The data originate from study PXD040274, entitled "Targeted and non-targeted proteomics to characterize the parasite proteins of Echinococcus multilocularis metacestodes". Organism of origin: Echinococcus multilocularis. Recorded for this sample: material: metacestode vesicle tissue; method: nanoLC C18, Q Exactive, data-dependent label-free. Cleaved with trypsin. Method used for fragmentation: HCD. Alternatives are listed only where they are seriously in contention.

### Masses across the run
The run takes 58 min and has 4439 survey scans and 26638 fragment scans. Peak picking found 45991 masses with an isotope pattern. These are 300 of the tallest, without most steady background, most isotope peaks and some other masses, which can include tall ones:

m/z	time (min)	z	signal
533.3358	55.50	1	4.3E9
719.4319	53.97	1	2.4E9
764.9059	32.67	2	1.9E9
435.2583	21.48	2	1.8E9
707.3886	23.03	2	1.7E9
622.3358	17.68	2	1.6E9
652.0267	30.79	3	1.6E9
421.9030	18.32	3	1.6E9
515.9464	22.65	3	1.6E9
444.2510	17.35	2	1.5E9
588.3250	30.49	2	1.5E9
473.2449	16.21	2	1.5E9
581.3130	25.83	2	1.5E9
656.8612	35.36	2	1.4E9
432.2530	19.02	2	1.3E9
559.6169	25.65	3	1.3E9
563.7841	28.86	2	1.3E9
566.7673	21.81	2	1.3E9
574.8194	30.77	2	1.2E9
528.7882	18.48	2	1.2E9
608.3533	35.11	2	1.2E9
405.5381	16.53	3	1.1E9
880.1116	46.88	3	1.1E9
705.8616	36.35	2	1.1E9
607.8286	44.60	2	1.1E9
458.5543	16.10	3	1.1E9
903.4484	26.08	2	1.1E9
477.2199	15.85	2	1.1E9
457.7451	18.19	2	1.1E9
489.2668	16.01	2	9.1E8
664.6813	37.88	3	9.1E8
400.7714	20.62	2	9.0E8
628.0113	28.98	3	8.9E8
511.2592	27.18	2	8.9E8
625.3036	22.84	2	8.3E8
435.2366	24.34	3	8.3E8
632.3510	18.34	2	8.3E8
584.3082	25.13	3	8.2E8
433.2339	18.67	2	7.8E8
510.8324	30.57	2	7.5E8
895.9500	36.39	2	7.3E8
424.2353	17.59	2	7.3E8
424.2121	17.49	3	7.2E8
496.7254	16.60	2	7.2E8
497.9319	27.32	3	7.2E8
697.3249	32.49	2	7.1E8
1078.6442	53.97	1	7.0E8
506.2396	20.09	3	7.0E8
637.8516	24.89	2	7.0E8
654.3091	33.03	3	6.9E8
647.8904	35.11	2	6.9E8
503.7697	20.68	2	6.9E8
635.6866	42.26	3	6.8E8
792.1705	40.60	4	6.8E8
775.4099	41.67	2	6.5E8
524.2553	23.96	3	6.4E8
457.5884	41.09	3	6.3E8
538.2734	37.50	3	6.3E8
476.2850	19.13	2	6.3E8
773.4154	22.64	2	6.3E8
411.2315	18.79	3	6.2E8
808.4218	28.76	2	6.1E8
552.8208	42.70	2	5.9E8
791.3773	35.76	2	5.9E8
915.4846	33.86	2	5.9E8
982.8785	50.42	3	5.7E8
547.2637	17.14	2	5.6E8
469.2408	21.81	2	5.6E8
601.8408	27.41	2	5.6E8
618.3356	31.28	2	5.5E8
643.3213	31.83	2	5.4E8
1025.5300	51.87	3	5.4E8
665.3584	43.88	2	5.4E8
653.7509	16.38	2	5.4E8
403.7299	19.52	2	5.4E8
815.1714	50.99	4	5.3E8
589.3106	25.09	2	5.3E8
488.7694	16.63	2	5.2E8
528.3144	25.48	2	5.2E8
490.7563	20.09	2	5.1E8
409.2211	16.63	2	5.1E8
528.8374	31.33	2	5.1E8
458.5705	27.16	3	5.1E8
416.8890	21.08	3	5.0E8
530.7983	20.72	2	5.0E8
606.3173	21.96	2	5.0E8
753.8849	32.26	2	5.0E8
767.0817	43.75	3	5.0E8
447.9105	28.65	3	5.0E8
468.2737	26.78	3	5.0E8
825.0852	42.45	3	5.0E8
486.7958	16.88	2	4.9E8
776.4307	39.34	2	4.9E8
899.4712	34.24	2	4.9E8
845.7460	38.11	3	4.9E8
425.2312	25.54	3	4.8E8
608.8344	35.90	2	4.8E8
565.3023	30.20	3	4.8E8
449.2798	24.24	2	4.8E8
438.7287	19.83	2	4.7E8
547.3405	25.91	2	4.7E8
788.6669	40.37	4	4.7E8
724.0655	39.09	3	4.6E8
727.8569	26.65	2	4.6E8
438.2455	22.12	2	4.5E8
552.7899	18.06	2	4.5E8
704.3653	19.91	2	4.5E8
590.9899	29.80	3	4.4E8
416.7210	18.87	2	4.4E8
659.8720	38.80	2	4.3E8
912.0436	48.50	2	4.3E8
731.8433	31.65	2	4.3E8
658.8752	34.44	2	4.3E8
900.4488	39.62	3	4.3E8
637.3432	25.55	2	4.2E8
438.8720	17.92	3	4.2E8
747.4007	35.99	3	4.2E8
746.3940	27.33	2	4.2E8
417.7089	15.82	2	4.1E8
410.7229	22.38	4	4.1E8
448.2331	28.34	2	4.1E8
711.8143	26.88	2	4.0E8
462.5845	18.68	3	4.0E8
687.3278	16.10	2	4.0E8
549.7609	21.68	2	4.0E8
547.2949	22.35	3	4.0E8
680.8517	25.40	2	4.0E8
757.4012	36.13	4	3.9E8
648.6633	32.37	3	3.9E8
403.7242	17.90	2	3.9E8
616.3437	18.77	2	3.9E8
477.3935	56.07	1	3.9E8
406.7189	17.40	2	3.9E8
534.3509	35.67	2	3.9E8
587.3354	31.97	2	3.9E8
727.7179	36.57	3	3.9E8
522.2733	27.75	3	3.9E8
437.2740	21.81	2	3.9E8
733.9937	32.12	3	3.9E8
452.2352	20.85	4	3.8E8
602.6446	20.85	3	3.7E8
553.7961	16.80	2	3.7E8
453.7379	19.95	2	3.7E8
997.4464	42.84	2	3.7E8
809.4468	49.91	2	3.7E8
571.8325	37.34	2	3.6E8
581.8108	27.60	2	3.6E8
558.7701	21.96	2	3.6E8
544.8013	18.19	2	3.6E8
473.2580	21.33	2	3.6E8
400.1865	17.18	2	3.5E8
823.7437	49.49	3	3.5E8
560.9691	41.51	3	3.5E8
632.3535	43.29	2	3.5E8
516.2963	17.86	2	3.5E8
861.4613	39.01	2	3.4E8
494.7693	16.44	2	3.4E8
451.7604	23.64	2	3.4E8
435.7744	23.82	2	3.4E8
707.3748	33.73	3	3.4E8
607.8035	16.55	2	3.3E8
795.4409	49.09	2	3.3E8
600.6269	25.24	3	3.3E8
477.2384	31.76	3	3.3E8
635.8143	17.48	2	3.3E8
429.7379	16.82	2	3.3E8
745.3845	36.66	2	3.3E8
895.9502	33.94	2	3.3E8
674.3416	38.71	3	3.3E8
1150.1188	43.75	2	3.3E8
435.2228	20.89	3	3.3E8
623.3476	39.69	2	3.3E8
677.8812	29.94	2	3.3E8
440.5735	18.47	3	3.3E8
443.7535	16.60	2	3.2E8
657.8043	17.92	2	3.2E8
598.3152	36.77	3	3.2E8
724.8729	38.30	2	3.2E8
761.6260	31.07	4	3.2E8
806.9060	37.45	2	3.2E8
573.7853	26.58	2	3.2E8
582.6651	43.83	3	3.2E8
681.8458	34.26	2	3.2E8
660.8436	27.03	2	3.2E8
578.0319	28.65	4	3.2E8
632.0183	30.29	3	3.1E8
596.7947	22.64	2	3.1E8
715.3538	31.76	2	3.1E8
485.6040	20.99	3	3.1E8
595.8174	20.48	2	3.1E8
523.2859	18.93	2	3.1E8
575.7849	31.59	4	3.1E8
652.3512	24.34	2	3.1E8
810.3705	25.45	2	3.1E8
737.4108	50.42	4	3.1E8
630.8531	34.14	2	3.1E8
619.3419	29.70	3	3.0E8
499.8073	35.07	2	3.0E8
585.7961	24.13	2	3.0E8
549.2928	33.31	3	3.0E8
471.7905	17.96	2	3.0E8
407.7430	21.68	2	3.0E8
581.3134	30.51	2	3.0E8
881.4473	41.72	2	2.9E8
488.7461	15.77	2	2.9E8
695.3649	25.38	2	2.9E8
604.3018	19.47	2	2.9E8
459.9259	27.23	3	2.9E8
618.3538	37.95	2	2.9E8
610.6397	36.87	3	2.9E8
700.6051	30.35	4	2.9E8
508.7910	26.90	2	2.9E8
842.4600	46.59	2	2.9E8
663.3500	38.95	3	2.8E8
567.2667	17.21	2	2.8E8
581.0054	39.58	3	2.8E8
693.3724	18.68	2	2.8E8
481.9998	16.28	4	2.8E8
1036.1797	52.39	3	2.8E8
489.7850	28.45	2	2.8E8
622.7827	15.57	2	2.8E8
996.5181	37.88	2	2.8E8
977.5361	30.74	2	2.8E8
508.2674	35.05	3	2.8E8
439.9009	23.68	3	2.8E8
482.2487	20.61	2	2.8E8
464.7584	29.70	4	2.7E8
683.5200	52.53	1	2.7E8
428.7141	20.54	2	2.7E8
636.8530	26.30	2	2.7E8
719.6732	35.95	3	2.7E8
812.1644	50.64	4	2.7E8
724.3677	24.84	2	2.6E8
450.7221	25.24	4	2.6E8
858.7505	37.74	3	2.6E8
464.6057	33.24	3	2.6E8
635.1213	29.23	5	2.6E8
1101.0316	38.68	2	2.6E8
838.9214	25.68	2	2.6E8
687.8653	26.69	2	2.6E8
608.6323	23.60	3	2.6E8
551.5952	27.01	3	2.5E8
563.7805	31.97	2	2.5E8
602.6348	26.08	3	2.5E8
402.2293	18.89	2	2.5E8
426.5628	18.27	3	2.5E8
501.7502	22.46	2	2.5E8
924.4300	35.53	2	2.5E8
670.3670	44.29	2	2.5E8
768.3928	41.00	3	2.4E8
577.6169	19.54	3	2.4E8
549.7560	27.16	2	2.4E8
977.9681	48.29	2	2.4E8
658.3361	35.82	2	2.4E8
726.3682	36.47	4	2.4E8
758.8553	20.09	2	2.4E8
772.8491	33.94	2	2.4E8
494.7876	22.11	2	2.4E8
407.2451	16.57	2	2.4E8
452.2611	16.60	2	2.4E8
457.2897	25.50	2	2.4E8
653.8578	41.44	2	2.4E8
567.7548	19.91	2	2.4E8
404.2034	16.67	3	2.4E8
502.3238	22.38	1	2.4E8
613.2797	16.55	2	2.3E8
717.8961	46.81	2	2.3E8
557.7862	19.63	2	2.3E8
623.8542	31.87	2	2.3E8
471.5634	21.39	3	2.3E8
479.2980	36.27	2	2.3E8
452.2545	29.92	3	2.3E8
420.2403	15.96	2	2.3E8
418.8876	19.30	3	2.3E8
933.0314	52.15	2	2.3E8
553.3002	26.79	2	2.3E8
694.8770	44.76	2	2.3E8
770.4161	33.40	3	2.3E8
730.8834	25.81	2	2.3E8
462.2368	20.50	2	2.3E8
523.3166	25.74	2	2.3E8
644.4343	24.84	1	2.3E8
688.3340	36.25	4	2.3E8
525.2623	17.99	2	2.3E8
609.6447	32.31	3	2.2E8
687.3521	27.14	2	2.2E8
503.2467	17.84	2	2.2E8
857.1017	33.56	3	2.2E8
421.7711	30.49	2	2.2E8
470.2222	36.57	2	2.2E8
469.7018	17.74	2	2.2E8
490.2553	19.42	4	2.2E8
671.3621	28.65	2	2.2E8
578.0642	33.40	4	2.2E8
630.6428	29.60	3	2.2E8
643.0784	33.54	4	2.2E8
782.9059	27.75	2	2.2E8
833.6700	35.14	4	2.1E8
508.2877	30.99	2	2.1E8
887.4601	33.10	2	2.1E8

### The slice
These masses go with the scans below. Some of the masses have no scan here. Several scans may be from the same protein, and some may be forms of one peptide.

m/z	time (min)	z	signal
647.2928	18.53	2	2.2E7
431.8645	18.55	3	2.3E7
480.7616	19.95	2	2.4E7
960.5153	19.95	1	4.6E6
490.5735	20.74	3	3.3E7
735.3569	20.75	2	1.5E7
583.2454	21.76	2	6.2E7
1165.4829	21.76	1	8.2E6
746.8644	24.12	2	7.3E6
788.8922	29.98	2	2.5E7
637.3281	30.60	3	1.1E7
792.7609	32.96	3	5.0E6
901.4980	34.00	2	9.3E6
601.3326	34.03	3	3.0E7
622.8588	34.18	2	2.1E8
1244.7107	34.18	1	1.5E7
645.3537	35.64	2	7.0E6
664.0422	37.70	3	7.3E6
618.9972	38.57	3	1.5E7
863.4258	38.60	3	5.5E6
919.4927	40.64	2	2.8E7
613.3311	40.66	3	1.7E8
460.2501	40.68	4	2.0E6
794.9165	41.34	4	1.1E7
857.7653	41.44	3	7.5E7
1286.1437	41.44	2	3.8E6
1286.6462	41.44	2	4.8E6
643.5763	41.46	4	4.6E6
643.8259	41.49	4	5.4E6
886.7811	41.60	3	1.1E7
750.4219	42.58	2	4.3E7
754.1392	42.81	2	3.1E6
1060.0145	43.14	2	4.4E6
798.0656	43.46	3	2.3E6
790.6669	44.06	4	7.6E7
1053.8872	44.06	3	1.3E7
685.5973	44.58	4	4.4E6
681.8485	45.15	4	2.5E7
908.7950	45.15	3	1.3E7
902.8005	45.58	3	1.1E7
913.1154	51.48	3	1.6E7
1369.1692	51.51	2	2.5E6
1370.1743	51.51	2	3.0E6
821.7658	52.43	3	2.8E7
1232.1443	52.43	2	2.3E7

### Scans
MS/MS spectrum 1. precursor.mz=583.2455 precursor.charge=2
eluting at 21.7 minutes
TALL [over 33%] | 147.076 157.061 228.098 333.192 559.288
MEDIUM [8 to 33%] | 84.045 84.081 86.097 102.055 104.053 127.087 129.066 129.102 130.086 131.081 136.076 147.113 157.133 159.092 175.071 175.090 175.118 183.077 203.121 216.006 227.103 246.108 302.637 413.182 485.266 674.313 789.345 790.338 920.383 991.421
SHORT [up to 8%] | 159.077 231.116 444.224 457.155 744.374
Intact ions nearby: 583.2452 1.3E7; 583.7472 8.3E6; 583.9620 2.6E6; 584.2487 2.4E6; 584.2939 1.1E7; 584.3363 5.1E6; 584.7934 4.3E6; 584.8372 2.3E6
Marked peaks: y1 (147.113); y2 (333.192); y4 (559.288); y5 (674.313); y6 (789.345); y7 (920.383); y8 (991.421); b2 (175.071); b3 (246.108); y1-H2O (129.102); y1-NH3 (130.086); y3-H2O (444.224); b2-H2O (157.061); b3-H2O (228.098); a2 (147.076); int(SA-CO) (131.081); int(SA) (159.077); int(PE) (227.103); int(PEW) (413.182); int(DDPE) (457.155); immonium E-H2O (84.045); immonium K-NH3 (84.081); immonium E (102.055); immonium M (104.053); immonium W (159.092)
Rank 1: SSAMDDPEWK - 99%

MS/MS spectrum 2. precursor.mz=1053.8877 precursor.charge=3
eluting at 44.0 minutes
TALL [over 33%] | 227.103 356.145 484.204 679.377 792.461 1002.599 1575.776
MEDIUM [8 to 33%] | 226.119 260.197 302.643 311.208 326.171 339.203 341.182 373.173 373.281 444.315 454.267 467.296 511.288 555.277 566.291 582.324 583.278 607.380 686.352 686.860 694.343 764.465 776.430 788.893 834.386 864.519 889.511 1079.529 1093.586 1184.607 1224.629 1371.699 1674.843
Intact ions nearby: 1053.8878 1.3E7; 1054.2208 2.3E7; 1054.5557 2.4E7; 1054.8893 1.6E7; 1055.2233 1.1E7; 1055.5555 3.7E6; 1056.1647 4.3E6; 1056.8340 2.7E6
Marked peaks: y2 (260.197); y3 (373.281); y4 (444.315); y5 (607.380); y7 (864.519); y9 (1093.586); y10 (1224.629); y11 (1371.699); y11++ (686.352); y13 (1575.776); y14 (1674.843); y18++ (1079.529); y20++ (1184.607); b3 (326.171); b4 (454.267); b5 (511.288); b7 (679.377); b8 (792.461); b9 (889.511); b10 (1002.599); a8 (764.465); int(GPA) (226.119); int(PE) (227.103); int(GPAI) (339.203); int(PDK) (341.182); int(PEE) (356.145); int(DEK) (373.173); int(PEEQ) (484.204); int(PDKGPA) (566.291); int(PLPEEQ) (694.343); y11++ iso1 (686.860)
Rank 1: LPDKGPAIPLPEEQVGFFMNDEKYAILK - 99%

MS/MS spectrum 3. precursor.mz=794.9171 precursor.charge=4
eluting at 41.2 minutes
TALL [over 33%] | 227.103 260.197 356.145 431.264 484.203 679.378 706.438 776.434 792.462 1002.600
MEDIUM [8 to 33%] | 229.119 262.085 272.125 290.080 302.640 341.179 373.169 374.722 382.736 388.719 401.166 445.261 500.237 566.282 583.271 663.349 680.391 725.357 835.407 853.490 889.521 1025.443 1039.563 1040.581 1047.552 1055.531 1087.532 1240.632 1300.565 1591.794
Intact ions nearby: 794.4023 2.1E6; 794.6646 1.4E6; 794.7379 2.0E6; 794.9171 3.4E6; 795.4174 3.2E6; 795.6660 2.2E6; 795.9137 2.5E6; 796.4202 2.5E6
Marked peaks: y2 (260.197); y10 (1240.632); y13 (1591.794); y18++ (1087.532); y18+++ (725.357); b7 (679.378); b8 (792.462); b9 (889.521); b9++ (445.261); b10 (1002.600); y18-CH4SO++ (1055.531); int(PEE) (356.145); int(PEEQ) (484.203); int(PLPEE) (566.282); int(PEEQV) (583.271)
Rank 1: LPDKGPAIPLPEEQVGFFM[Oxidation]NDEKYAILK as its M+1 isotope - 90%

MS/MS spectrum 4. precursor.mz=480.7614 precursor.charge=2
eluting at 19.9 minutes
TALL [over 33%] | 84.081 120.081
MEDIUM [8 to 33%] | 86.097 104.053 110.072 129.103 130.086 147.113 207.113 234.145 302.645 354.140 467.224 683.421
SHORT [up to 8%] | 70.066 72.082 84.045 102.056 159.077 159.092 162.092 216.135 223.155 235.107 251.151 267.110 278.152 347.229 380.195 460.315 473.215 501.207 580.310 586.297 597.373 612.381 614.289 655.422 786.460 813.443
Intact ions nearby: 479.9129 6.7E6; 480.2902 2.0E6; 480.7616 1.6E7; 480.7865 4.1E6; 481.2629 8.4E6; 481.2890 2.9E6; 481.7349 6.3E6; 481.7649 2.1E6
Marked peaks: y1 (147.113); y2 (234.145); y3 (347.229); y4 (460.315); y5 (597.373); y7 (813.443); b2 (235.107); b4 (501.207); b5 (614.289); y1-H2O (129.103); y1-NH3 (130.086); y2-H2O (216.135); a2 (207.113); a4 (473.215); a5 (586.297); int(HI-CO) (223.155); int(HI) (251.151); int(EH) (267.110); int(SEH) (354.140); int(EHI) (380.195); int(SEHI) (467.224); immonium E-H2O (84.045); immonium K-NH3 (84.081); immonium L/I (86.097); immonium E (102.056); immonium H (110.072); immonium F (120.081)
Rank 1: FSEHILSK - 99%

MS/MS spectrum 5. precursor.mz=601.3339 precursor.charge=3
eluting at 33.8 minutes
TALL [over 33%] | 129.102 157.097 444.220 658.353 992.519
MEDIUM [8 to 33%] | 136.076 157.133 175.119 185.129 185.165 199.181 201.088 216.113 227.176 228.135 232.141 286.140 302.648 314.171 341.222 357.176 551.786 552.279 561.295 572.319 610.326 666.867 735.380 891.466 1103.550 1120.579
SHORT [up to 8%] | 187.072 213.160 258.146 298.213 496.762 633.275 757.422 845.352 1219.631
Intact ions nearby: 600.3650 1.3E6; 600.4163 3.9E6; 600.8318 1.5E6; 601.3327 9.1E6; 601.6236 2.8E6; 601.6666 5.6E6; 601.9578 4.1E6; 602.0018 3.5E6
Marked peaks: y1 (175.119); y4 (444.220); y5 (572.319); y6 (735.380); y8 (891.466); y9 (992.519); y9++ (496.762); y10 (1120.579); y11 (1219.631); y11++ (610.326); y12++ (666.867); b2 (157.097); b3 (286.140); b4 (357.176); y10-NH3 (1103.550); y10-H2O++ (551.786); y10-NH3++ (552.279); y12-NH3++ (658.353); a2 (129.102); a3 (258.146); int(AI-CO) (157.133); int(AI) (185.129); int(LV-CO) (185.165); int(IL-CO) (199.181); int(EA) (201.088); int(LV) (213.160); int(IL) (227.176); int(VQ) (228.135); int(AIL) (298.213); int(EAI) (314.171); immonium Y (136.076)
Rank 1: GVEAILVQTGVYKPGDR - 99%

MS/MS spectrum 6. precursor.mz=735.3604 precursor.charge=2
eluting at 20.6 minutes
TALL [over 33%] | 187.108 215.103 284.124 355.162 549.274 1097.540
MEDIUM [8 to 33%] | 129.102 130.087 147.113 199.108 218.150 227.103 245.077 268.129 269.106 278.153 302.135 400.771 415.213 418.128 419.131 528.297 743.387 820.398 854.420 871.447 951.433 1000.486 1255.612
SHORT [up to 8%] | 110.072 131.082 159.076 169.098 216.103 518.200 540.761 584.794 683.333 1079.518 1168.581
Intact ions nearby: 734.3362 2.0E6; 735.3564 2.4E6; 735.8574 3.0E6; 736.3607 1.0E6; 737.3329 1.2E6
Marked peaks: y1 (147.113); y2 (278.153); y3 (415.213); y4 (528.297); y6 (743.387); y7 (871.447); y8 (1000.486); y9 (1097.540); y9++ (549.274); y10 (1168.581); y10++ (584.794); y11 (1255.612); b2 (215.103); b3 (302.135); y1-H2O (129.102); y1-NH3 (130.087); y7-NH3 (854.420); y9-NH3++ (540.761); b3-H2O (284.124); b4-H2O (355.162); a2 (187.108); int(SA-CO) (131.082); int(SA) (159.076); int(AP) (169.098); int(PE-CO) (199.108); int(PE) (227.103); int(HM) (269.106); int(PEQSQL) (683.333); immonium H (110.072)
Rank 1: DVSAPEQSQLHMK - 99%

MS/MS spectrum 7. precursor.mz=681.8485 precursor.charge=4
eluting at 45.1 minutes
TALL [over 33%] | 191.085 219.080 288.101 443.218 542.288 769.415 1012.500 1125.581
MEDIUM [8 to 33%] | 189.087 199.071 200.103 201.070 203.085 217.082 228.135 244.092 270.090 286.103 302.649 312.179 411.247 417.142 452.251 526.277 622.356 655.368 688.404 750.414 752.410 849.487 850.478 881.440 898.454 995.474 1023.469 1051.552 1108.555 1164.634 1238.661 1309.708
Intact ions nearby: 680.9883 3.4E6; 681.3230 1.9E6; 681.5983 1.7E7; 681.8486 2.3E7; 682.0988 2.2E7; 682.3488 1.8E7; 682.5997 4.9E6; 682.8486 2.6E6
Marked peaks: y2 (312.179); y3 (443.218); y4 (542.288); y5 (655.368); y6 (769.415); y7 (898.454); y8 (1012.500); y9 (1125.581); y10 (1238.661); y11 (1309.708); b2 (219.080); y7-NH3 (881.440); y8-NH3 (995.474); y9-NH3 (1108.555); b2-H2O (201.070); b3-H2O (288.101); b4-H2O (417.142); a2 (191.085); int(SE-CO) (189.087); int(SE-H2O) (199.071); int(AQ) (200.103); int(MA) (203.085); int(SE) (217.082); int(QV) (228.135); int(NE) (244.092); int(PPEK) (452.251); int(PPEKVA) (622.356)
Rank 1: MSSEPPEKVAQVMALLNENLVMHR as its M+1 isotope - 90%

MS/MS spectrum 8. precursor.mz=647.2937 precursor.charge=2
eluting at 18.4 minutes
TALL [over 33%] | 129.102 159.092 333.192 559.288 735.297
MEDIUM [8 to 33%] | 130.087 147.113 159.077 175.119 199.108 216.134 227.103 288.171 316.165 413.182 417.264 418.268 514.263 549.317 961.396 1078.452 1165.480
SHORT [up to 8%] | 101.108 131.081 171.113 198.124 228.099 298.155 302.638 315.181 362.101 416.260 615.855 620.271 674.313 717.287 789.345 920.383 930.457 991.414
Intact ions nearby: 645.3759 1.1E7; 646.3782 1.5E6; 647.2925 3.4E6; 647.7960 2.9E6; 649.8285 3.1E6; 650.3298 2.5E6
Relative to scan 1, this peptide measures about 128.10 Da heavier. Shared peaks include that scan's y1, y2, y4, y5, y6, y7 and y8.
Marked peaks: y1 (147.113); y2 (333.192); y4 (559.288); y5 (674.313); y6 (789.345); y7 (920.383); y8 (991.414); y9 (1078.452); y10 (1165.480); b2 (216.134); b6 (620.271); b7 (735.297); b9 (961.396); y1-H2O (129.102); y1-NH3 (130.087); y2-H2O (315.181); y2-NH3 (316.165); b2-H2O (198.124); b2-NH3 (199.108); b7-H2O (717.287); a1 (101.108); int(SA-CO) (131.081); int(SA) (159.077); int(PE) (227.103); int(MDD) (362.101); int(PEW) (413.182); immonium W (159.092)
Rank 1: KSSAMDDPEWK - 99%

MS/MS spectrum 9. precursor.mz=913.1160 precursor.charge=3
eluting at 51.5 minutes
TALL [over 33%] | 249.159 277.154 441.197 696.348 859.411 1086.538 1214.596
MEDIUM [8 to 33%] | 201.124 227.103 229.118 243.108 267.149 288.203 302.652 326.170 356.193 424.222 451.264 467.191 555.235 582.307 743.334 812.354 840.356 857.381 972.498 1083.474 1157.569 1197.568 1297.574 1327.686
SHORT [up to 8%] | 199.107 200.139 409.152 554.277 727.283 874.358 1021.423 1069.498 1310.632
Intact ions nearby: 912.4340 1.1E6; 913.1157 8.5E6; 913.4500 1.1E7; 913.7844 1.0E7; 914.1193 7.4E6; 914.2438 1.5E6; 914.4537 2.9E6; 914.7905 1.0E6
Marked peaks: y2 (288.203); y3 (451.264); y4 (582.307); y5 (696.348); y6 (859.411); y7 (972.498); y8 (1086.538); y9 (1157.569); y10 (1214.596); y11 (1327.686); b2 (277.154); b3 (424.222); b6 (743.334); b7 (857.381); b9 (1083.474); b11 (1297.574); y10-NH3 (1197.568); b7-NH3 (840.356); a2 (249.159); int(PE-CO) (199.107); int(EV-CO) (201.124); int(PE) (227.103); int(EV) (229.118); int(GAN) (243.108); int(PEV) (326.170); int(LGAN) (356.193); int(YNM) (409.152); int(PEVD) (441.197); int(FFGD) (467.191); int(PEVDI) (554.277)
Rank 1: IYFFGDNPEVDILGANLYNMYLR - 99%

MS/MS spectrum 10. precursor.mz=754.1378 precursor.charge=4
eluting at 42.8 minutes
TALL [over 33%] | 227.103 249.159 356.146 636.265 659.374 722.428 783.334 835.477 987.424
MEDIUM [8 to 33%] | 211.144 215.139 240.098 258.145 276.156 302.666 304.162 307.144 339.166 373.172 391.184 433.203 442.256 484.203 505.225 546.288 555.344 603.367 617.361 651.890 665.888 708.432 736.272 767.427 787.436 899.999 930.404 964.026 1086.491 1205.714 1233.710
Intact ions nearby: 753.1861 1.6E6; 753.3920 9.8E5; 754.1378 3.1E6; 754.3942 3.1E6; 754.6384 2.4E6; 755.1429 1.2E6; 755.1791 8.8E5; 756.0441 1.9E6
Marked peaks: y2 (276.156); y3 (391.184); y4 (505.225); y5 (636.265); y6 (783.334); y7 (930.404); y8 (987.424); y9 (1086.491); b3 (442.256); b4 (555.344); b6 (767.427); b11 (1233.710); b11++ (617.361); b12++ (665.888); b13++ (722.428); b15++ (835.477); b16++ (899.999); b17++ (964.026); y2-H2O (258.145); y3-H2O (373.172); a11 (1205.714); int(LP) (211.144); int(PE) (227.103); int(PEE) (356.146); int(PEEQ) (484.203)
Rank 1: VWRLPDKGPAIPLPEEQVGFFMNDEK as its M+1 isotope - 99%

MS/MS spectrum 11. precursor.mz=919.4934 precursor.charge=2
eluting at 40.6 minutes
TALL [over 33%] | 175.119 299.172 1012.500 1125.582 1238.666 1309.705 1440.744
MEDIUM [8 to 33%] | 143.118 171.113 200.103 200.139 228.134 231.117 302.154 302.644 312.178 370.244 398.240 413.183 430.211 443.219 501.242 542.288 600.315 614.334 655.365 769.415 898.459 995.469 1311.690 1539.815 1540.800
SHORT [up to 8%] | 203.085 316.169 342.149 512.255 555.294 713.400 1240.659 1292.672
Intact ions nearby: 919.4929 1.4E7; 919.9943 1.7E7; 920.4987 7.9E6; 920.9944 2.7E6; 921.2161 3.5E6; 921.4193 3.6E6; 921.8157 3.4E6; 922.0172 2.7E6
Marked peaks: y1 (175.119); y2 (312.178); y3 (443.219); y4 (542.288); y6 (769.415); y7 (898.459); y8 (1012.500); y9 (1125.582); y10 (1238.666); y11 (1309.705); y12 (1440.744); y13 (1539.815); b2 (171.113); b3 (299.172); b4 (398.240); b6 (600.315); b7 (713.400); y8-NH3 (995.469); y11-NH3 (1292.672); b5-NH3 (512.255); a2 (143.118); a4 (370.244); int(AQ) (200.103); int(QV-CO) (200.139); int(MA) (203.085); int(QV) (228.134); int(VM) (231.117); int(VMA) (302.154); int(MAL) (316.169); int(AQVM) (430.211)
Rank 1: VAQVMALLNENLVMHR - 99%

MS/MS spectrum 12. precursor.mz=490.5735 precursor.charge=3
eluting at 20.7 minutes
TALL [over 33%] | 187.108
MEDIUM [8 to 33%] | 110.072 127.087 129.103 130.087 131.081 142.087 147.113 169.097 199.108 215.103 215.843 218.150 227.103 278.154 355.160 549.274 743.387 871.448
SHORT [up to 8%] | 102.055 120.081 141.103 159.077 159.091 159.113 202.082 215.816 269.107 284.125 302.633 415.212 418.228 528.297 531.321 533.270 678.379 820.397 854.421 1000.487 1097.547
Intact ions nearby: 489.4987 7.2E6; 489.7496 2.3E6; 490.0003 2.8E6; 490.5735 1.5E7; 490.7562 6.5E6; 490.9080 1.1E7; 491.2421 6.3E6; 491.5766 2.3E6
Same neutral mass as scan 6, in a different charge state and at about the same time. The peaks in common include scan 6's y2, y3, y4, y6, y7, y8, y9 and y9++.
Marked peaks: y1 (147.113); y2 (278.154); y3 (415.212); y4 (528.297); y6 (743.387); y7 (871.448); y8 (1000.487); y9 (1097.547); y9++ (549.274); b2 (215.103); y1-H2O (129.103); y1-NH3 (130.087); y7-NH3 (854.421); b3-H2O (284.125); b4-H2O (355.160); a2 (187.108); int(SA-CO) (131.081); int(AP-CO) (141.103); int(SA) (159.077); int(AP) (169.097); int(PE-CO) (199.108); int(PE) (227.103); int(HM) (269.107); immonium E (102.055); immonium H (110.072)
Rank 1: DVSAPEQSQLHMK - 99%

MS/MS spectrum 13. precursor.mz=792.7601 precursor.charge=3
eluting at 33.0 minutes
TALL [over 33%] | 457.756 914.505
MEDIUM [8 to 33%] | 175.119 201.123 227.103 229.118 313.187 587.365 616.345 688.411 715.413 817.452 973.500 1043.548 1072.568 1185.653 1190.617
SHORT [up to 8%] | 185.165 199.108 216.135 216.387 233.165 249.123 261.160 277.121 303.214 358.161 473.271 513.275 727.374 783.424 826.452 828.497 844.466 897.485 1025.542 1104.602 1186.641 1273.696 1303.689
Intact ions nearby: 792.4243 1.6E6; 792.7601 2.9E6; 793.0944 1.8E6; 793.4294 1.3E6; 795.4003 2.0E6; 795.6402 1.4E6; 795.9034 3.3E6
Marked peaks: no assignments
Rank 1: unassigned

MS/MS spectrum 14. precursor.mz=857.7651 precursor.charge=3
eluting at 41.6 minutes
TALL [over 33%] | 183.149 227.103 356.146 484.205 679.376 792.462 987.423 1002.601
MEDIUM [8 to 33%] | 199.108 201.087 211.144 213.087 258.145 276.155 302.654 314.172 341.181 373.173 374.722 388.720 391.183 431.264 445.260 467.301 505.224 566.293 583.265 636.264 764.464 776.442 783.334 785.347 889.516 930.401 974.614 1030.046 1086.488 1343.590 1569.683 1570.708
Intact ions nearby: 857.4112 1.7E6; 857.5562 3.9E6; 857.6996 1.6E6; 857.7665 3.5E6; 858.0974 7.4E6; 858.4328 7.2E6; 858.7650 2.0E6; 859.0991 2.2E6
Relative to scan 2, this peptide measures about 588.37 Da lighter. Recurring here: scan 2's b7, b8, b9 and b10. Moved by the same mass: scan 2's y7 to 276.155 (y2 here), y9 to 505.224 (y4 here), y10 to 636.264 (y5 here), y11 to 783.334 (y6 here), y13 to 987.423 (y8 here).
Marked peaks: y2 (276.155); y3 (391.183); y4 (505.224); y5 (636.264); y6 (783.334); y7 (930.401); y8 (987.423); y9 (1086.488); y11 (1343.590); y13 (1569.683); y13++ (785.347); b2 (211.144); b7 (679.376); b8 (792.462); b9 (889.516); b9++ (445.260); b10 (1002.601); y2-H2O (258.145); y3-H2O (373.173); a2 (183.149); a8 (764.464); int(PE-CO) (199.108); int(PD) (213.087); int(PE) (227.103); int(PDK) (341.181); int(PEE) (356.146); int(PEEQ) (484.205); int(PDKGPA) (566.293)
Rank 1: LPDKGPAIPLPEEQVGFFMNDEK - 99%

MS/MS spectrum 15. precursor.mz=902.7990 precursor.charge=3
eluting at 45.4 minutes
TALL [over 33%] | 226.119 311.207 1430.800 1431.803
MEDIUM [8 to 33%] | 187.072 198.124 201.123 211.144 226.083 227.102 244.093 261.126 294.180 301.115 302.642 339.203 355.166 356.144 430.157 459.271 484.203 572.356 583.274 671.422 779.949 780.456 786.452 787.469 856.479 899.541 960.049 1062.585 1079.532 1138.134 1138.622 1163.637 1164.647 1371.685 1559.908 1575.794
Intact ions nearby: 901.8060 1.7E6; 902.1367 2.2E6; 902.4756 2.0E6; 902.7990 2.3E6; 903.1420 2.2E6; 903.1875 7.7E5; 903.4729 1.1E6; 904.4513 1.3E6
Against scan 2, the neutral mass is about 453.27 Da lighter. Shared peaks include that scan's y13 and y18++. Moved by the same mass: scan 2's b8 to 339.203 (b4 here).
Marked peaks: y13 (1575.794); y18++ (1079.532); b3 (226.119); b4 (339.203); a3 (198.124); a4 (311.207); int(PEE) (356.144); int(PEEQ) (484.203); int(PEEQV) (583.274)
Rank 1: GPAIPLPEEQVGFFMNDEKYAILK - 60%

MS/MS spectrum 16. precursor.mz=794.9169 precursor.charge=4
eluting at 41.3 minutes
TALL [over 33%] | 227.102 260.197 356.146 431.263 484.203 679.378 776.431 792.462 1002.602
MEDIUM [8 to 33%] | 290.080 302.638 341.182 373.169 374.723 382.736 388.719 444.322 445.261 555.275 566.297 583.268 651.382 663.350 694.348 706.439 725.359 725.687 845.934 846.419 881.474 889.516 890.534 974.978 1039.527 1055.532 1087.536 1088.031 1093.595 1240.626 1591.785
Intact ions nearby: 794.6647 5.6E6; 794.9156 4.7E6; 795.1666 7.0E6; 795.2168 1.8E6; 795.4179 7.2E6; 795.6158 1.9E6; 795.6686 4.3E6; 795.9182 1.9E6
Marked peaks: y2 (260.197); y4 (444.322); y9 (1093.595); y10 (1240.626); y11++ (694.348); y13 (1591.785); y14++ (845.934); y18++ (1087.536); y18+++ (725.359); b7 (679.378); b8 (792.462); b9 (889.516); b9++ (445.261); b10 (1002.602); y18-CH4SO++ (1055.532); a7 (651.382); int(PE) (227.102); int(PDK) (341.182); int(PEE) (356.146); int(PEEQ) (484.203); int(PDKGPA) (566.297); y18+++ iso1 (725.687); y18++ iso1 (1088.031)
Rank 1: LPDKGPAIPLPEEQVGFFM[Oxidation]NDEKYAILK as its M+1 isotope - 85%

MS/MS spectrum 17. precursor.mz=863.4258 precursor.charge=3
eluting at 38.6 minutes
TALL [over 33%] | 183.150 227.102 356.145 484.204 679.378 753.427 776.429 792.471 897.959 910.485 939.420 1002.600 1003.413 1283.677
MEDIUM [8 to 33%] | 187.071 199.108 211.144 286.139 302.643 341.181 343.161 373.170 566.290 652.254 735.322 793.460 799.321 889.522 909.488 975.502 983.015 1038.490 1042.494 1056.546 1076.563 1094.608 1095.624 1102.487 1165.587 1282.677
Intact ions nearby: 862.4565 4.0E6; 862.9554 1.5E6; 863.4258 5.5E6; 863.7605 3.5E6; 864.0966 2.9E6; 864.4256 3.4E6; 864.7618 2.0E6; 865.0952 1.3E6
Relative to scan 14, this peptide measures about 16.98 Da heavier. Recurring here: scan 14's b2, b7, b8, b9 and b10.
Marked peaks: y5 (652.254); y6 (799.321); y8 (1003.413); y9 (1102.487); b2 (211.144); b7 (679.378); b8 (792.471); b9 (889.522); b10 (1002.600); y3-H2O (373.170); y8-CH4SO (939.420); y9-CH4SO (1038.490); a2 (183.150); int(Q[Deamidated]VG) (286.139); int(PDK) (341.181); int(PEE) (356.145); int(PDKGPA) (566.290)
Rank 1: LPDKGPAIPLPEEQ[Deamidated]VGFFM[Oxidation]NDEK - 60% / LPDKGPAIPLPEEQVGFFM[Oxidation]NDEK as its M+1 isotope - 30%
Deamidation and a 13C precursor both add about 1 Da.

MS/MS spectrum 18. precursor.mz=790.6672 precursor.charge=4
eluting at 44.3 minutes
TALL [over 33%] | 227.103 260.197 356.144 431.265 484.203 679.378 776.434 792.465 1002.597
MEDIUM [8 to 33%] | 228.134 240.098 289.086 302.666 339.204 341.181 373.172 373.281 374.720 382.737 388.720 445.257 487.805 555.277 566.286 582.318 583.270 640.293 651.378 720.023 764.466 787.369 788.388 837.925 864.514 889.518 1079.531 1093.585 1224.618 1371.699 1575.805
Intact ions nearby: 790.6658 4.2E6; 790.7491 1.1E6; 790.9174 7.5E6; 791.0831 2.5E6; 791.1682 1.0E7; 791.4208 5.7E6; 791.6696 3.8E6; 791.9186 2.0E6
Same neutral mass as scan 2, at another charge and at about the same time. Shared peaks include that scan's y2, y3, y7, y9, y10, y11, y13 and y18++.
Marked peaks: y2 (260.197); y3 (373.281); y7 (864.514); y9 (1093.585); y10 (1224.618); y11 (1371.699); y13 (1575.805); y13++ (788.388); y14++ (837.925); y18++ (1079.531); y18+++ (720.023); b7 (679.378); b8 (792.465); b9 (889.518); b9++ (445.257); b10 (1002.597); a8 (764.466); int(PE) (227.103); int(QV) (228.134); int(GPAI) (339.204); int(PDK) (341.181); int(PEE) (356.144); int(DEK) (373.172); int(PEEQ) (484.203); int(PLPEE) (566.286); int(PEEQV) (583.270); int(PEEQVG) (640.293)
Rank 1: LPDKGPAIPLPEEQVGFFMNDEKYAILK - 90%

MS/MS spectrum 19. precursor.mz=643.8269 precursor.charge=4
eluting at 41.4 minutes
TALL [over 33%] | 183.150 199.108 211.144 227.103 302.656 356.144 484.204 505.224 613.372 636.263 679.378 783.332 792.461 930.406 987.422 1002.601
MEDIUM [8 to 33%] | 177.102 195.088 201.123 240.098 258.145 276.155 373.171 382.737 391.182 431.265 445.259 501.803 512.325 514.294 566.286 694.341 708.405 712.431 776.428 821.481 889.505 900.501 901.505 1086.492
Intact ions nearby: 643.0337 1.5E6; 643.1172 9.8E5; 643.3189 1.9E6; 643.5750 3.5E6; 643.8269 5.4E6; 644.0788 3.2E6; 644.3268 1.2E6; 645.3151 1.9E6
Marked peaks: y2 (276.155); y3 (391.182); y4 (505.224); y5 (636.263); y6 (783.332); y7 (930.406); y8 (987.422); y9 (1086.492); b2 (211.144); b7 (679.378); b8 (792.461); b9 (889.505); b9++ (445.259); b10 (1002.601); b10++ (501.803); y2-H2O (258.145); y3-H2O (373.171); a2 (183.150); int(PE-CO) (199.108); int(PE) (227.103); int(PEE) (356.144); int(PEEQ) (484.204); int(PLPEE) (566.286); int(PLPEEQ) (694.341)
Rank 1: LPDKGPAIPLPEEQVGFFMNDEK as its M+1 isotope - 99%

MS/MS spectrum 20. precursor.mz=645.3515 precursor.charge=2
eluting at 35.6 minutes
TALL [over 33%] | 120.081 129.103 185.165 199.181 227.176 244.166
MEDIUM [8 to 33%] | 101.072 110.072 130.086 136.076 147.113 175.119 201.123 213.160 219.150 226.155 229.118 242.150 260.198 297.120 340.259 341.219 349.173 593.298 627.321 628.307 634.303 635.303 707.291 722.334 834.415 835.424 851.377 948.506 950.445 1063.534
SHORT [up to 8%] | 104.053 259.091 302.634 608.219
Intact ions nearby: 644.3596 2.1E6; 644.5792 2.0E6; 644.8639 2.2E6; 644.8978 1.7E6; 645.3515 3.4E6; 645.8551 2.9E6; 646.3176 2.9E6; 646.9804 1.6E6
Marked peaks: y1 (147.113); y2 (244.166); y5 (593.298); y6 (722.334); y7 (851.377); y8 (950.445); y9 (1063.534); b2 (227.176); b3 (340.259); y1-H2O (129.103); y1-NH3 (130.086); y2-H2O (226.155); a2 (199.181); int(VE-CO) (201.123); int(VE) (229.118); int(EE) (259.091); immonium F (120.081)
Rank 1: LLLVEESFDPK - 99%
Likely co-fragmented peptide: VIQLSLGDLSDK, charge 2, m/z 644.36; its peaks: b2 (213.160); b3 (341.219); y3 (349.173); y6 (634.303); y8 (834.415)

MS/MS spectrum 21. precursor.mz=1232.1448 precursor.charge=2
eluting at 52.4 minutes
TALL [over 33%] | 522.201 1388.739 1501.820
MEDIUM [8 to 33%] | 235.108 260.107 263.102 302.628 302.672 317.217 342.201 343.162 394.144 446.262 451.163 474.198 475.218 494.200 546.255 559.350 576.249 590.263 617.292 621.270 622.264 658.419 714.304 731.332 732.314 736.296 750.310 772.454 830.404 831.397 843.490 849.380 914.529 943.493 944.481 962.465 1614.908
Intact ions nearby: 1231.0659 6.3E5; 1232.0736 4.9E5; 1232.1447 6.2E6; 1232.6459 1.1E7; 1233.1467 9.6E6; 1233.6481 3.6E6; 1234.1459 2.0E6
Marked peaks: y3 (317.217); y4 (446.262); y5 (559.350); y7 (772.454); y8 (843.490); y9 (914.529); y13 (1388.739); y14 (1501.820); y15 (1614.908); b2 (263.102); b3 (394.144); b4 (451.163); b5 (522.201); b6 (621.270); b7 (736.296); b8 (849.380); b9 (962.465); a2 (235.108); int(MGA) (260.107); int(DLI) (342.201); int(GAVD) (343.162); int(PTFE) (475.218); int(PTFEA) (546.255); int(PTFEAA) (617.292)
Rank 1: DFMGAVDLILPTFEAANVLEGIK - 99%

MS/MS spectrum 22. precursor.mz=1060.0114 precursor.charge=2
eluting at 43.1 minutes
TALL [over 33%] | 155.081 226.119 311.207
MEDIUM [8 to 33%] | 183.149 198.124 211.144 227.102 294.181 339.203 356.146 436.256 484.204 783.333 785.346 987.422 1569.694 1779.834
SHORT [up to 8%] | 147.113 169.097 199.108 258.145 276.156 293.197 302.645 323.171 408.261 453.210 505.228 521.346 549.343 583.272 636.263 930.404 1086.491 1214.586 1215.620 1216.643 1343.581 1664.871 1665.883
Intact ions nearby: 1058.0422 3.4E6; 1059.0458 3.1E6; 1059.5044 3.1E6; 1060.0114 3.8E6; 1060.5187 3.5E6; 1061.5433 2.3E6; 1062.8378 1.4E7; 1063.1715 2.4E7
Marked peaks: y1 (147.113); y2 (276.156); y4 (505.228); y5 (636.263); y6 (783.333); y7 (930.404); y8 (987.422); y9 (1086.491); y11 (1343.581); y13 (1569.694); y13++ (785.346); y15 (1779.834); b2 (155.081); b3 (226.119); b4 (339.203); b5 (436.256); b6 (549.343); y2-H2O (258.145); a3 (198.124); a4 (311.207); a5 (408.261); a6 (521.346); int(PA) (169.097); int(IP-CO) (183.149); int(PE-CO) (199.108); int(IP) (211.144); int(PE) (227.102); int(PEE) (356.146); int(PEEQ) (484.204); int(PEEQV) (583.272)
Rank 1: GPAIPLPEEQVGFFMNDEK as its M+1 isotope - 99%

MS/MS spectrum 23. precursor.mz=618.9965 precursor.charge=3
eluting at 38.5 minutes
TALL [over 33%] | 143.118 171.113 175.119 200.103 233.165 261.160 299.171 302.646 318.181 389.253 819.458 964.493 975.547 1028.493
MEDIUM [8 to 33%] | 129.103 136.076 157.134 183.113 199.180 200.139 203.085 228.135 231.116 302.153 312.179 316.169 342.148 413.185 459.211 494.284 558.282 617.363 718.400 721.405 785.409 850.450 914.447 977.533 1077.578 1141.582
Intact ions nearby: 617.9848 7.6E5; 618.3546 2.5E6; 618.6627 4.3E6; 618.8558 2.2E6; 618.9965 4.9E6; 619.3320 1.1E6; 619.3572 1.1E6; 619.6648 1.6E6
Marked peaks: y1 (175.119); y2 (312.179); y3 (459.211); y4 (558.282); y6 (785.409); y7 (914.447); y8 (1028.493); y9 (1141.582); b2 (171.113); b3 (299.171); y4-CH4SO (494.284); y7-CH4SO (850.450); y8-CH4SO (964.493); y9-CH4SO (1077.578); a2 (143.118); int(VMA) (302.153); int(MAL) (316.169)
Rank 1: VAQVMALLNENLVM[Oxidation]HR as its M+1 isotope - 99%

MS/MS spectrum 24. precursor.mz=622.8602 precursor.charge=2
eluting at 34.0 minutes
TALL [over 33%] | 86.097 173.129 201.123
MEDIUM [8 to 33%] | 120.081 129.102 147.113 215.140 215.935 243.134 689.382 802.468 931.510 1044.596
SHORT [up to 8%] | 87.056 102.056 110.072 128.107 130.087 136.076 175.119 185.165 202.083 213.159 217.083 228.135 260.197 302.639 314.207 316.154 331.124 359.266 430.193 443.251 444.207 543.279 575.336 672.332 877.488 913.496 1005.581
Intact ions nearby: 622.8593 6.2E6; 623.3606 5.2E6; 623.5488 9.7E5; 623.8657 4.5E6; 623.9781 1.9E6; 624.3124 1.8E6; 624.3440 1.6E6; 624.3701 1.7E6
Marked peaks: y1 (147.113); y2 (260.197); y3 (359.266); y5 (575.336); y6 (689.382); y7 (802.468); y8 (931.510); y9 (1044.596); b2 (201.123); b3 (314.207); b4 (443.251); y1-H2O (129.102); y1-NH3 (130.087); y8-H2O (913.496); a2 (173.129); int(VL-CO) (185.165); int(NS) (202.083); int(VL) (213.159); int(LE-CO) (215.140); int(SE) (217.083); int(IN) (228.135); int(LE) (243.134); int(NSE) (331.124); int(NSEV) (430.193); int(EINS) (444.207); immonium L/I (86.097); immonium N (87.056); immonium E (102.056)
Rank 1: SILEINSEVLK - 99%

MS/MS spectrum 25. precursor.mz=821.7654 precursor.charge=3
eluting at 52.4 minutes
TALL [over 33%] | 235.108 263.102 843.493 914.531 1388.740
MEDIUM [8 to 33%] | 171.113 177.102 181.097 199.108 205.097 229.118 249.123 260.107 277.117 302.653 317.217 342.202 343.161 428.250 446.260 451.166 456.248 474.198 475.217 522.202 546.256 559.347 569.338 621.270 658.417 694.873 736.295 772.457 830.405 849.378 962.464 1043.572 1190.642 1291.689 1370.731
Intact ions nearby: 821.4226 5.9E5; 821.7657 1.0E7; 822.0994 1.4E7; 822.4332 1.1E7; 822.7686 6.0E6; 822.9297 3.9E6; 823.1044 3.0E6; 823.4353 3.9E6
Same neutral mass as scan 21, in a different charge state and at about the same time. Shared peaks include scan 21's b9, y3, y4, y5, y7, y8, y9 and y13.
Marked peaks: y3 (317.217); y4 (446.260); y5 (559.347); y6 (658.417); y7 (772.457); y8 (843.493); y9 (914.531); y10 (1043.572); y11 (1190.642); y12 (1291.689); y13 (1388.740); y13++ (694.873); b2 (263.102); b4 (451.166); b5 (522.202); b6 (621.270); b7 (736.295); b8 (849.378); b9 (962.464); y4-H2O (428.250); y13-H2O (1370.731); a2 (235.108); int(AV) (171.113); int(PT-H2O) (181.097); int(PT) (199.108); int(DL) (229.118); int(TF) (249.123); int(MGA) (260.107); int(FE) (277.117); int(DLI) (342.202); int(GAVD) (343.161); int(NVLE) (456.248); int(PTFE) (475.217); int(PTFEA) (546.256)
Rank 1: DFMGAVDLILPTFEAANVLEGIK - 99%

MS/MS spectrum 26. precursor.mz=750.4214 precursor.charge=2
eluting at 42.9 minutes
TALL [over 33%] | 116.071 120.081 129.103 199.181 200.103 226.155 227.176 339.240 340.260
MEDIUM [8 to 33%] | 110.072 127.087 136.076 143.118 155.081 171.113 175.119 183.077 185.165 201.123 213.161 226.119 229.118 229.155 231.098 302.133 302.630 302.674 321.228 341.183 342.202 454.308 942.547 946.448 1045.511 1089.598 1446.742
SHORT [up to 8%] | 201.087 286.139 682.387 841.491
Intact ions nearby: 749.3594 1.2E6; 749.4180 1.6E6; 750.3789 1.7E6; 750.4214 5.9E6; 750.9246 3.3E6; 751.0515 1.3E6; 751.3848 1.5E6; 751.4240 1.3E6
Against scan 20, the neutral mass is about 210.14 Da heavier. The peaks in common include scan 20's b2 and b3. Moved by the same mass: scan 20's y2 to 454.308 (y4 here).
Marked peaks: y1 (116.071); y2 (229.155); y4 (454.308); b2 (227.176); b3 (340.260); y3-H2O (339.240); a2 (199.181); int(DPK) (341.183); int(LVE) (342.202); immonium F (120.081)
Rank 1: LLLVEESFDPKLP - 90%

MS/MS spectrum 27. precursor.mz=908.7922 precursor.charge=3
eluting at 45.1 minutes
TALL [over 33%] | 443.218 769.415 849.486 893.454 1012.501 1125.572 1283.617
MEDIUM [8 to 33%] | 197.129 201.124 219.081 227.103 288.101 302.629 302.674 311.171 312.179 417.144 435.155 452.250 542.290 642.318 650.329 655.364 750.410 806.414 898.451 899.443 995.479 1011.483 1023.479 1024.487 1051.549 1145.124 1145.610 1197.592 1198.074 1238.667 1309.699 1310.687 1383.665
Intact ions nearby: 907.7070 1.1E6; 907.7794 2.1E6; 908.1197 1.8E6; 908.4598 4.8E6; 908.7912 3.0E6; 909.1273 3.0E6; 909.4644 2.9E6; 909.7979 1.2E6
Marked peaks: y2 (312.179); y3 (443.218); y4 (542.290); y5 (655.364); y6 (769.415); y7 (898.451); y8 (1012.501); y9 (1125.572); y10 (1238.667); y11 (1309.699); y20++ (1145.124); b2 (219.081); b4 (435.155); b12 (1283.617); b12++ (642.318); y8-NH3 (995.479); b3-H2O (288.101); b4-H2O (417.144); b22-H2O++ (1197.592); b22-NH3++ (1198.074); int(EP) (227.103); int(PPEK) (452.250)
Rank 1: MSSEPPEKVAQVMALLNENLVMHR as its M+1 isotope - 98%

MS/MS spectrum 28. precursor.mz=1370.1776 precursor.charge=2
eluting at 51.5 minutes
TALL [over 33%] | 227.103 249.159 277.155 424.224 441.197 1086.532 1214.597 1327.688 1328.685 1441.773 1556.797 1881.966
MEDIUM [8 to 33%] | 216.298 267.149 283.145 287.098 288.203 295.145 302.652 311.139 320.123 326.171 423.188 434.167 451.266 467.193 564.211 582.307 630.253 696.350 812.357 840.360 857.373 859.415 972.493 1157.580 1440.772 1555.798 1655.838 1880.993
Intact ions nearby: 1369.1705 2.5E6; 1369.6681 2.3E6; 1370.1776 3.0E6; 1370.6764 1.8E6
Marked peaks: y2 (288.203); y3 (451.266); y4 (582.307); y5 (696.350); y6 (859.415); y7 (972.493); y8 (1086.532); y9 (1157.580); y10 (1214.597); y11 (1327.688); y12 (1440.772); y13 (1555.798); b2 (277.155); b3 (424.224); b7 (857.373); b7-NH3 (840.360); a2 (249.159); int(PE) (227.103); int(FF-CO) (267.149); int(YF-CO) (283.145); int(GDN) (287.098); int(FF) (295.145); int(YF) (311.139); int(FGD) (320.123); int(PEV) (326.171); int(FGDN) (434.167); int(PEVD) (441.197); int(FFGD) (467.193); y11 iso1 (1328.685); y12 iso1 (1441.773); y13 iso1 (1556.797)
Rank 1: IYFFGDNPEVDILGANLYNMYLR as its M+2 isotope - 99%

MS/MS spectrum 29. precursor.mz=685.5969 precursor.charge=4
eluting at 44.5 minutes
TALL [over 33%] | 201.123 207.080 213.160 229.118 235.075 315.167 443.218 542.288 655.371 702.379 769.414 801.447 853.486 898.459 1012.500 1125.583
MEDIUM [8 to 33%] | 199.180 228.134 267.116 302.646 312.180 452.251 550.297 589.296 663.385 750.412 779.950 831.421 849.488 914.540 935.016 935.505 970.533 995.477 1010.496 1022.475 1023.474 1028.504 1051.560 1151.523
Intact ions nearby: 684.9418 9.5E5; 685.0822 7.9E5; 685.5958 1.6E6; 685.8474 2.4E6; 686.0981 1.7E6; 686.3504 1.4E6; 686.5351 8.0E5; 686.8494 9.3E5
Compared with scan 11, this peptide measures about 901.39 Da heavier. The peaks in common include that scan's y2, y3, y4, y6, y7, y8 and y9.
Marked peaks: y2 (312.180); y3 (443.218); y4 (542.288); y5 (655.371); y6 (769.414); y7 (898.459); y8 (1012.500); y9 (1125.583); b2 (235.075); y8-NH3 (995.477); a2 (207.080); int(LV) (213.160); int(QV) (228.134); int(PPEK) (452.251)
Rank 1: M[Oxidation]SSEPPEKVAQVMALLNENLVMHR - 65% / MSSEPPEKVAQVM[Oxidation]ALLNENLVMHR - 20%
The doubt is over which residue is modified.

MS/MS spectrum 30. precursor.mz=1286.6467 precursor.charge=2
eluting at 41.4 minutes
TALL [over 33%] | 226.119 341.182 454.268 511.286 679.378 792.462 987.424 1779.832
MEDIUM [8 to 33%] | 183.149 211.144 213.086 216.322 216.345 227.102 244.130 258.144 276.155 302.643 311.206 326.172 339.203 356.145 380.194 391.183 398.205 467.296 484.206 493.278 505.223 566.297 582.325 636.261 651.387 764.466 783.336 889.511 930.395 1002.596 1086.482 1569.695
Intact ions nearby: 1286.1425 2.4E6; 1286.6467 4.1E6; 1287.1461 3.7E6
Marked peaks: y2 (276.155); y3 (391.183); y4 (505.223); y5 (636.261); y6 (783.336); y7 (930.395); y8 (987.424); y9 (1086.482); y13 (1569.695); y15 (1779.832); b2 (211.144); b3 (326.172); b4 (454.268); b5 (511.286); b7 (679.378); b8 (792.462); b9 (889.511); b10 (1002.596); y2-H2O (258.144); b5-H2O (493.278); a2 (183.149); a7 (651.387); a8 (764.466); int(PD) (213.086); int(GPA) (226.119); int(PE) (227.102); int(DK) (244.130); int(GPAI) (339.203); int(PDK) (341.182); int(PEE) (356.145); int(PDKG) (398.205); int(PEEQ) (484.206); int(PDKGPA) (566.297)
Rank 1: LPDKGPAIPLPEEQVGFFMNDEK as its M+1 isotope - 99%

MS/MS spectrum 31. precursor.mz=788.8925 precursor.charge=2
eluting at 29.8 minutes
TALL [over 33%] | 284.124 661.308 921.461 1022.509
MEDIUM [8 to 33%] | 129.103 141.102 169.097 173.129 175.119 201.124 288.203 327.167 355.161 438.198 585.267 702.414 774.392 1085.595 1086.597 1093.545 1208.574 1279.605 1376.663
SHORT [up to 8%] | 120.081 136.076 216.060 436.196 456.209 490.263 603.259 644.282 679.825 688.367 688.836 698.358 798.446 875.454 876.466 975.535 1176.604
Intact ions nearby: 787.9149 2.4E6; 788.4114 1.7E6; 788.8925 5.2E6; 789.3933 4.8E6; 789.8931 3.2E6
Marked peaks: y1 (175.119); y3 (436.196); y5 (661.308); y6 (774.392); y7 (921.461); y8 (1022.509); y9 (1093.545); y10 (1208.574); y11 (1279.605); y12 (1376.663); y12++ (688.836); b2 (201.124); y5-NH3 (644.282); y12-H2O++ (679.825); a2 (173.129); int(PA-CO) (141.102); int(PA) (169.097); int(PAD) (284.124); int(PQT) (327.167); int(PADA) (355.161); int(PADAT) (456.209); immonium F (120.081)
Rank 1: TVPADATFLPQTC[Carbamidomethyl]R - 99%
Likely co-fragmented peptide: GSAGESNC[Carbamidomethyl]IVLSDIR, charge 2, m/z 789.38; its peaks: y2 (288.203); y4 (490.263); y6 (702.414); y8 (975.535); y10 (1176.604)

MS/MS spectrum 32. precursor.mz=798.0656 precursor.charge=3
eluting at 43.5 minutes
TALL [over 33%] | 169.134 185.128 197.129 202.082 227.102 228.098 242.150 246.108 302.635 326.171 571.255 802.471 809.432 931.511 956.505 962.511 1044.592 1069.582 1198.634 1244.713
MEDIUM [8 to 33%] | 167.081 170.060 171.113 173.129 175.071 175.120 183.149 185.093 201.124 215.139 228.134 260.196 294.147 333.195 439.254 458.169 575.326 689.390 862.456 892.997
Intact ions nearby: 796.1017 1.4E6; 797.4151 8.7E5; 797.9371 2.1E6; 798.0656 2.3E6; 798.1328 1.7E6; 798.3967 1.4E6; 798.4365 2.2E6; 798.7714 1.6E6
Marked peaks: y2 (260.196); y6 (689.390); y7 (802.471); y8 (931.511); y9 (1044.592); y11 (1244.713); y15++ (892.997); b2 (175.071); b3 (246.108); b3-H2O (228.098)
Rank 1: SSAMDDPEWKSILEINSEVLK as its M+1 isotope - 90%

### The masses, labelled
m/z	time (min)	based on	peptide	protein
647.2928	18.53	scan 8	KSSAMDDPEWK	Gelsolin (A0A068Y9I0)
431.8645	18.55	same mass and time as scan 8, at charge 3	KSSAMDDPEWK	Gelsolin (A0A068Y9I0)
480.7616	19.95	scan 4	FSEHILSK	Cat eye syndrome critical region protein 5 (A0A068YD55)
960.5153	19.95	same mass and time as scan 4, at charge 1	FSEHILSK	Cat eye syndrome critical region protein 5 (A0A068YD55)
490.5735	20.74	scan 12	DVSAPEQSQLHMK	Cat eye syndrome critical region protein 5 (A0A068YD55)
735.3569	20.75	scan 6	DVSAPEQSQLHMK	Cat eye syndrome critical region protein 5 (A0A068YD55)
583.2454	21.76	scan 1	SSAMDDPEWK	Gelsolin (A0A068Y9I0)
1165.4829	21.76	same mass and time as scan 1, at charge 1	SSAMDDPEWK	Gelsolin (A0A068Y9I0)
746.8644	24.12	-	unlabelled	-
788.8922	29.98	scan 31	TVPADATFLPQTC[Carbamidomethyl]R	Cat eye syndrome critical region protein 5 (A0A068YD55)
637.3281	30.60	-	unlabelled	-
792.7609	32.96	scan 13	unlabelled	-
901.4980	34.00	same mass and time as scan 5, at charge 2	GVEAILVQTGVYKPGDR	Cat eye syndrome critical region protein 5 (A0A068YD55)
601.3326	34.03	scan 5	GVEAILVQTGVYKPGDR	Cat eye syndrome critical region protein 5 (A0A068YD55)
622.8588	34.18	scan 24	SILEINSEVLK	Gelsolin (A0A068Y9I0)
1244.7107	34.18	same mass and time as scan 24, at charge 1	SILEINSEVLK	Gelsolin (A0A068Y9I0)
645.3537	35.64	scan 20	LLLVEESFDPK	Cat eye syndrome critical region protein 5 (A0A068YD55)
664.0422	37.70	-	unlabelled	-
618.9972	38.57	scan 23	VAQVMALLNENLVM[Oxidation]HR as its M+1 isotope	Gelsolin (A0A068Y9I0)
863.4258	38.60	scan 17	LPDKGPAIPLPEEQ[Deamidated]VGFFM[Oxidation]NDEK (uncertain)	Gelsolin (A0A068Y9I0)
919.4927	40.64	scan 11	VAQVMALLNENLVMHR	Gelsolin (A0A068Y9I0)
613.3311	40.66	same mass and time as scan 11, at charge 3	VAQVMALLNENLVMHR	Gelsolin (A0A068Y9I0)
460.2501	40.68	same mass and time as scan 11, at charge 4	VAQVMALLNENLVMHR	Gelsolin (A0A068Y9I0)
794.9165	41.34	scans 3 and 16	LPDKGPAIPLPEEQVGFFM[Oxidation]NDEKYAILK as its M+1 isotope	Gelsolin (A0A068Y9I0)
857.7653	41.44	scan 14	LPDKGPAIPLPEEQVGFFMNDEK	Gelsolin (A0A068Y9I0)
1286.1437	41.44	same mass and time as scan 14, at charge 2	LPDKGPAIPLPEEQVGFFMNDEK	Gelsolin (A0A068Y9I0)
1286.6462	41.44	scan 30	LPDKGPAIPLPEEQVGFFMNDEK as its M+1 isotope	Gelsolin (A0A068Y9I0)
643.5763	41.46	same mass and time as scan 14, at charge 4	LPDKGPAIPLPEEQVGFFMNDEK	Gelsolin (A0A068Y9I0)
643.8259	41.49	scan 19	LPDKGPAIPLPEEQVGFFMNDEK as its M+1 isotope	Gelsolin (A0A068Y9I0)
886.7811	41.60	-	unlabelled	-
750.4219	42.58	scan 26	LLLVEESFDPKLP	Cat eye syndrome critical region protein 5 (A0A068YD55)
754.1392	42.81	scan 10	VWRLPDKGPAIPLPEEQVGFFMNDEK as its M+1 isotope	Gelsolin (A0A068Y9I0)
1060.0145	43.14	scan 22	GPAIPLPEEQVGFFMNDEK as its M+1 isotope	Gelsolin (A0A068Y9I0)
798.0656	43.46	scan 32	SSAMDDPEWKSILEINSEVLK as its M+1 isotope	Gelsolin (A0A068Y9I0)
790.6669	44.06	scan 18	LPDKGPAIPLPEEQVGFFMNDEKYAILK	Gelsolin (A0A068Y9I0)
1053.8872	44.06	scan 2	LPDKGPAIPLPEEQVGFFMNDEKYAILK	Gelsolin (A0A068Y9I0)
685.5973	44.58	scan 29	M[Oxidation]SSEPPEKVAQVMALLNENLVMHR (site uncertain)	Gelsolin (A0A068Y9I0)
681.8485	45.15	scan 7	MSSEPPEKVAQVMALLNENLVMHR as its M+1 isotope	Gelsolin (A0A068Y9I0)
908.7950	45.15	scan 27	MSSEPPEKVAQVMALLNENLVMHR as its M+1 isotope	Gelsolin (A0A068Y9I0)
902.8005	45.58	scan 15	GPAIPLPEEQVGFFMNDEKYAILK (uncertain)	Gelsolin (A0A068Y9I0), if the peptide is right
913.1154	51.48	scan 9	IYFFGDNPEVDILGANLYNMYLR	Cat eye syndrome critical region protein 5 (A0A068YD55)
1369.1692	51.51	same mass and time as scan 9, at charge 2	IYFFGDNPEVDILGANLYNMYLR	Cat eye syndrome critical region protein 5 (A0A068YD55)
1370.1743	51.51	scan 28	IYFFGDNPEVDILGANLYNMYLR as its M+2 isotope	Cat eye syndrome critical region protein 5 (A0A068YD55)
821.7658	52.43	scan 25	DFMGAVDLILPTFEAANVLEGIK	Cat eye syndrome critical region protein 5 (A0A068YD55)
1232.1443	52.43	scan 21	DFMGAVDLILPTFEAANVLEGIK	Cat eye syndrome critical region protein 5 (A0A068YD55)

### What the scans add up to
- Scans 1, 2, 3, 7, 8, 10, 11, 14, 16, 17, 18, 19, 22, 23, 24, 27, 29, 30 and 32: 10 peptides of Gelsolin (EmuJ_000882300, A0A068Y9I0). These scans cover residues 21-73 and 97-120 of its 364 residues. Scan 15 may belong here too.
- Scans 4, 5, 6, 9, 12, 20, 21, 25, 26, 28 and 31: 8 peptides of Cat eye syndrome critical region protein 5 (EmuJ_000771600, A0A068YD55). These scans cover residues 290-297, 311-333, 343-355, 363-393 and 406-441 of its 441 residues.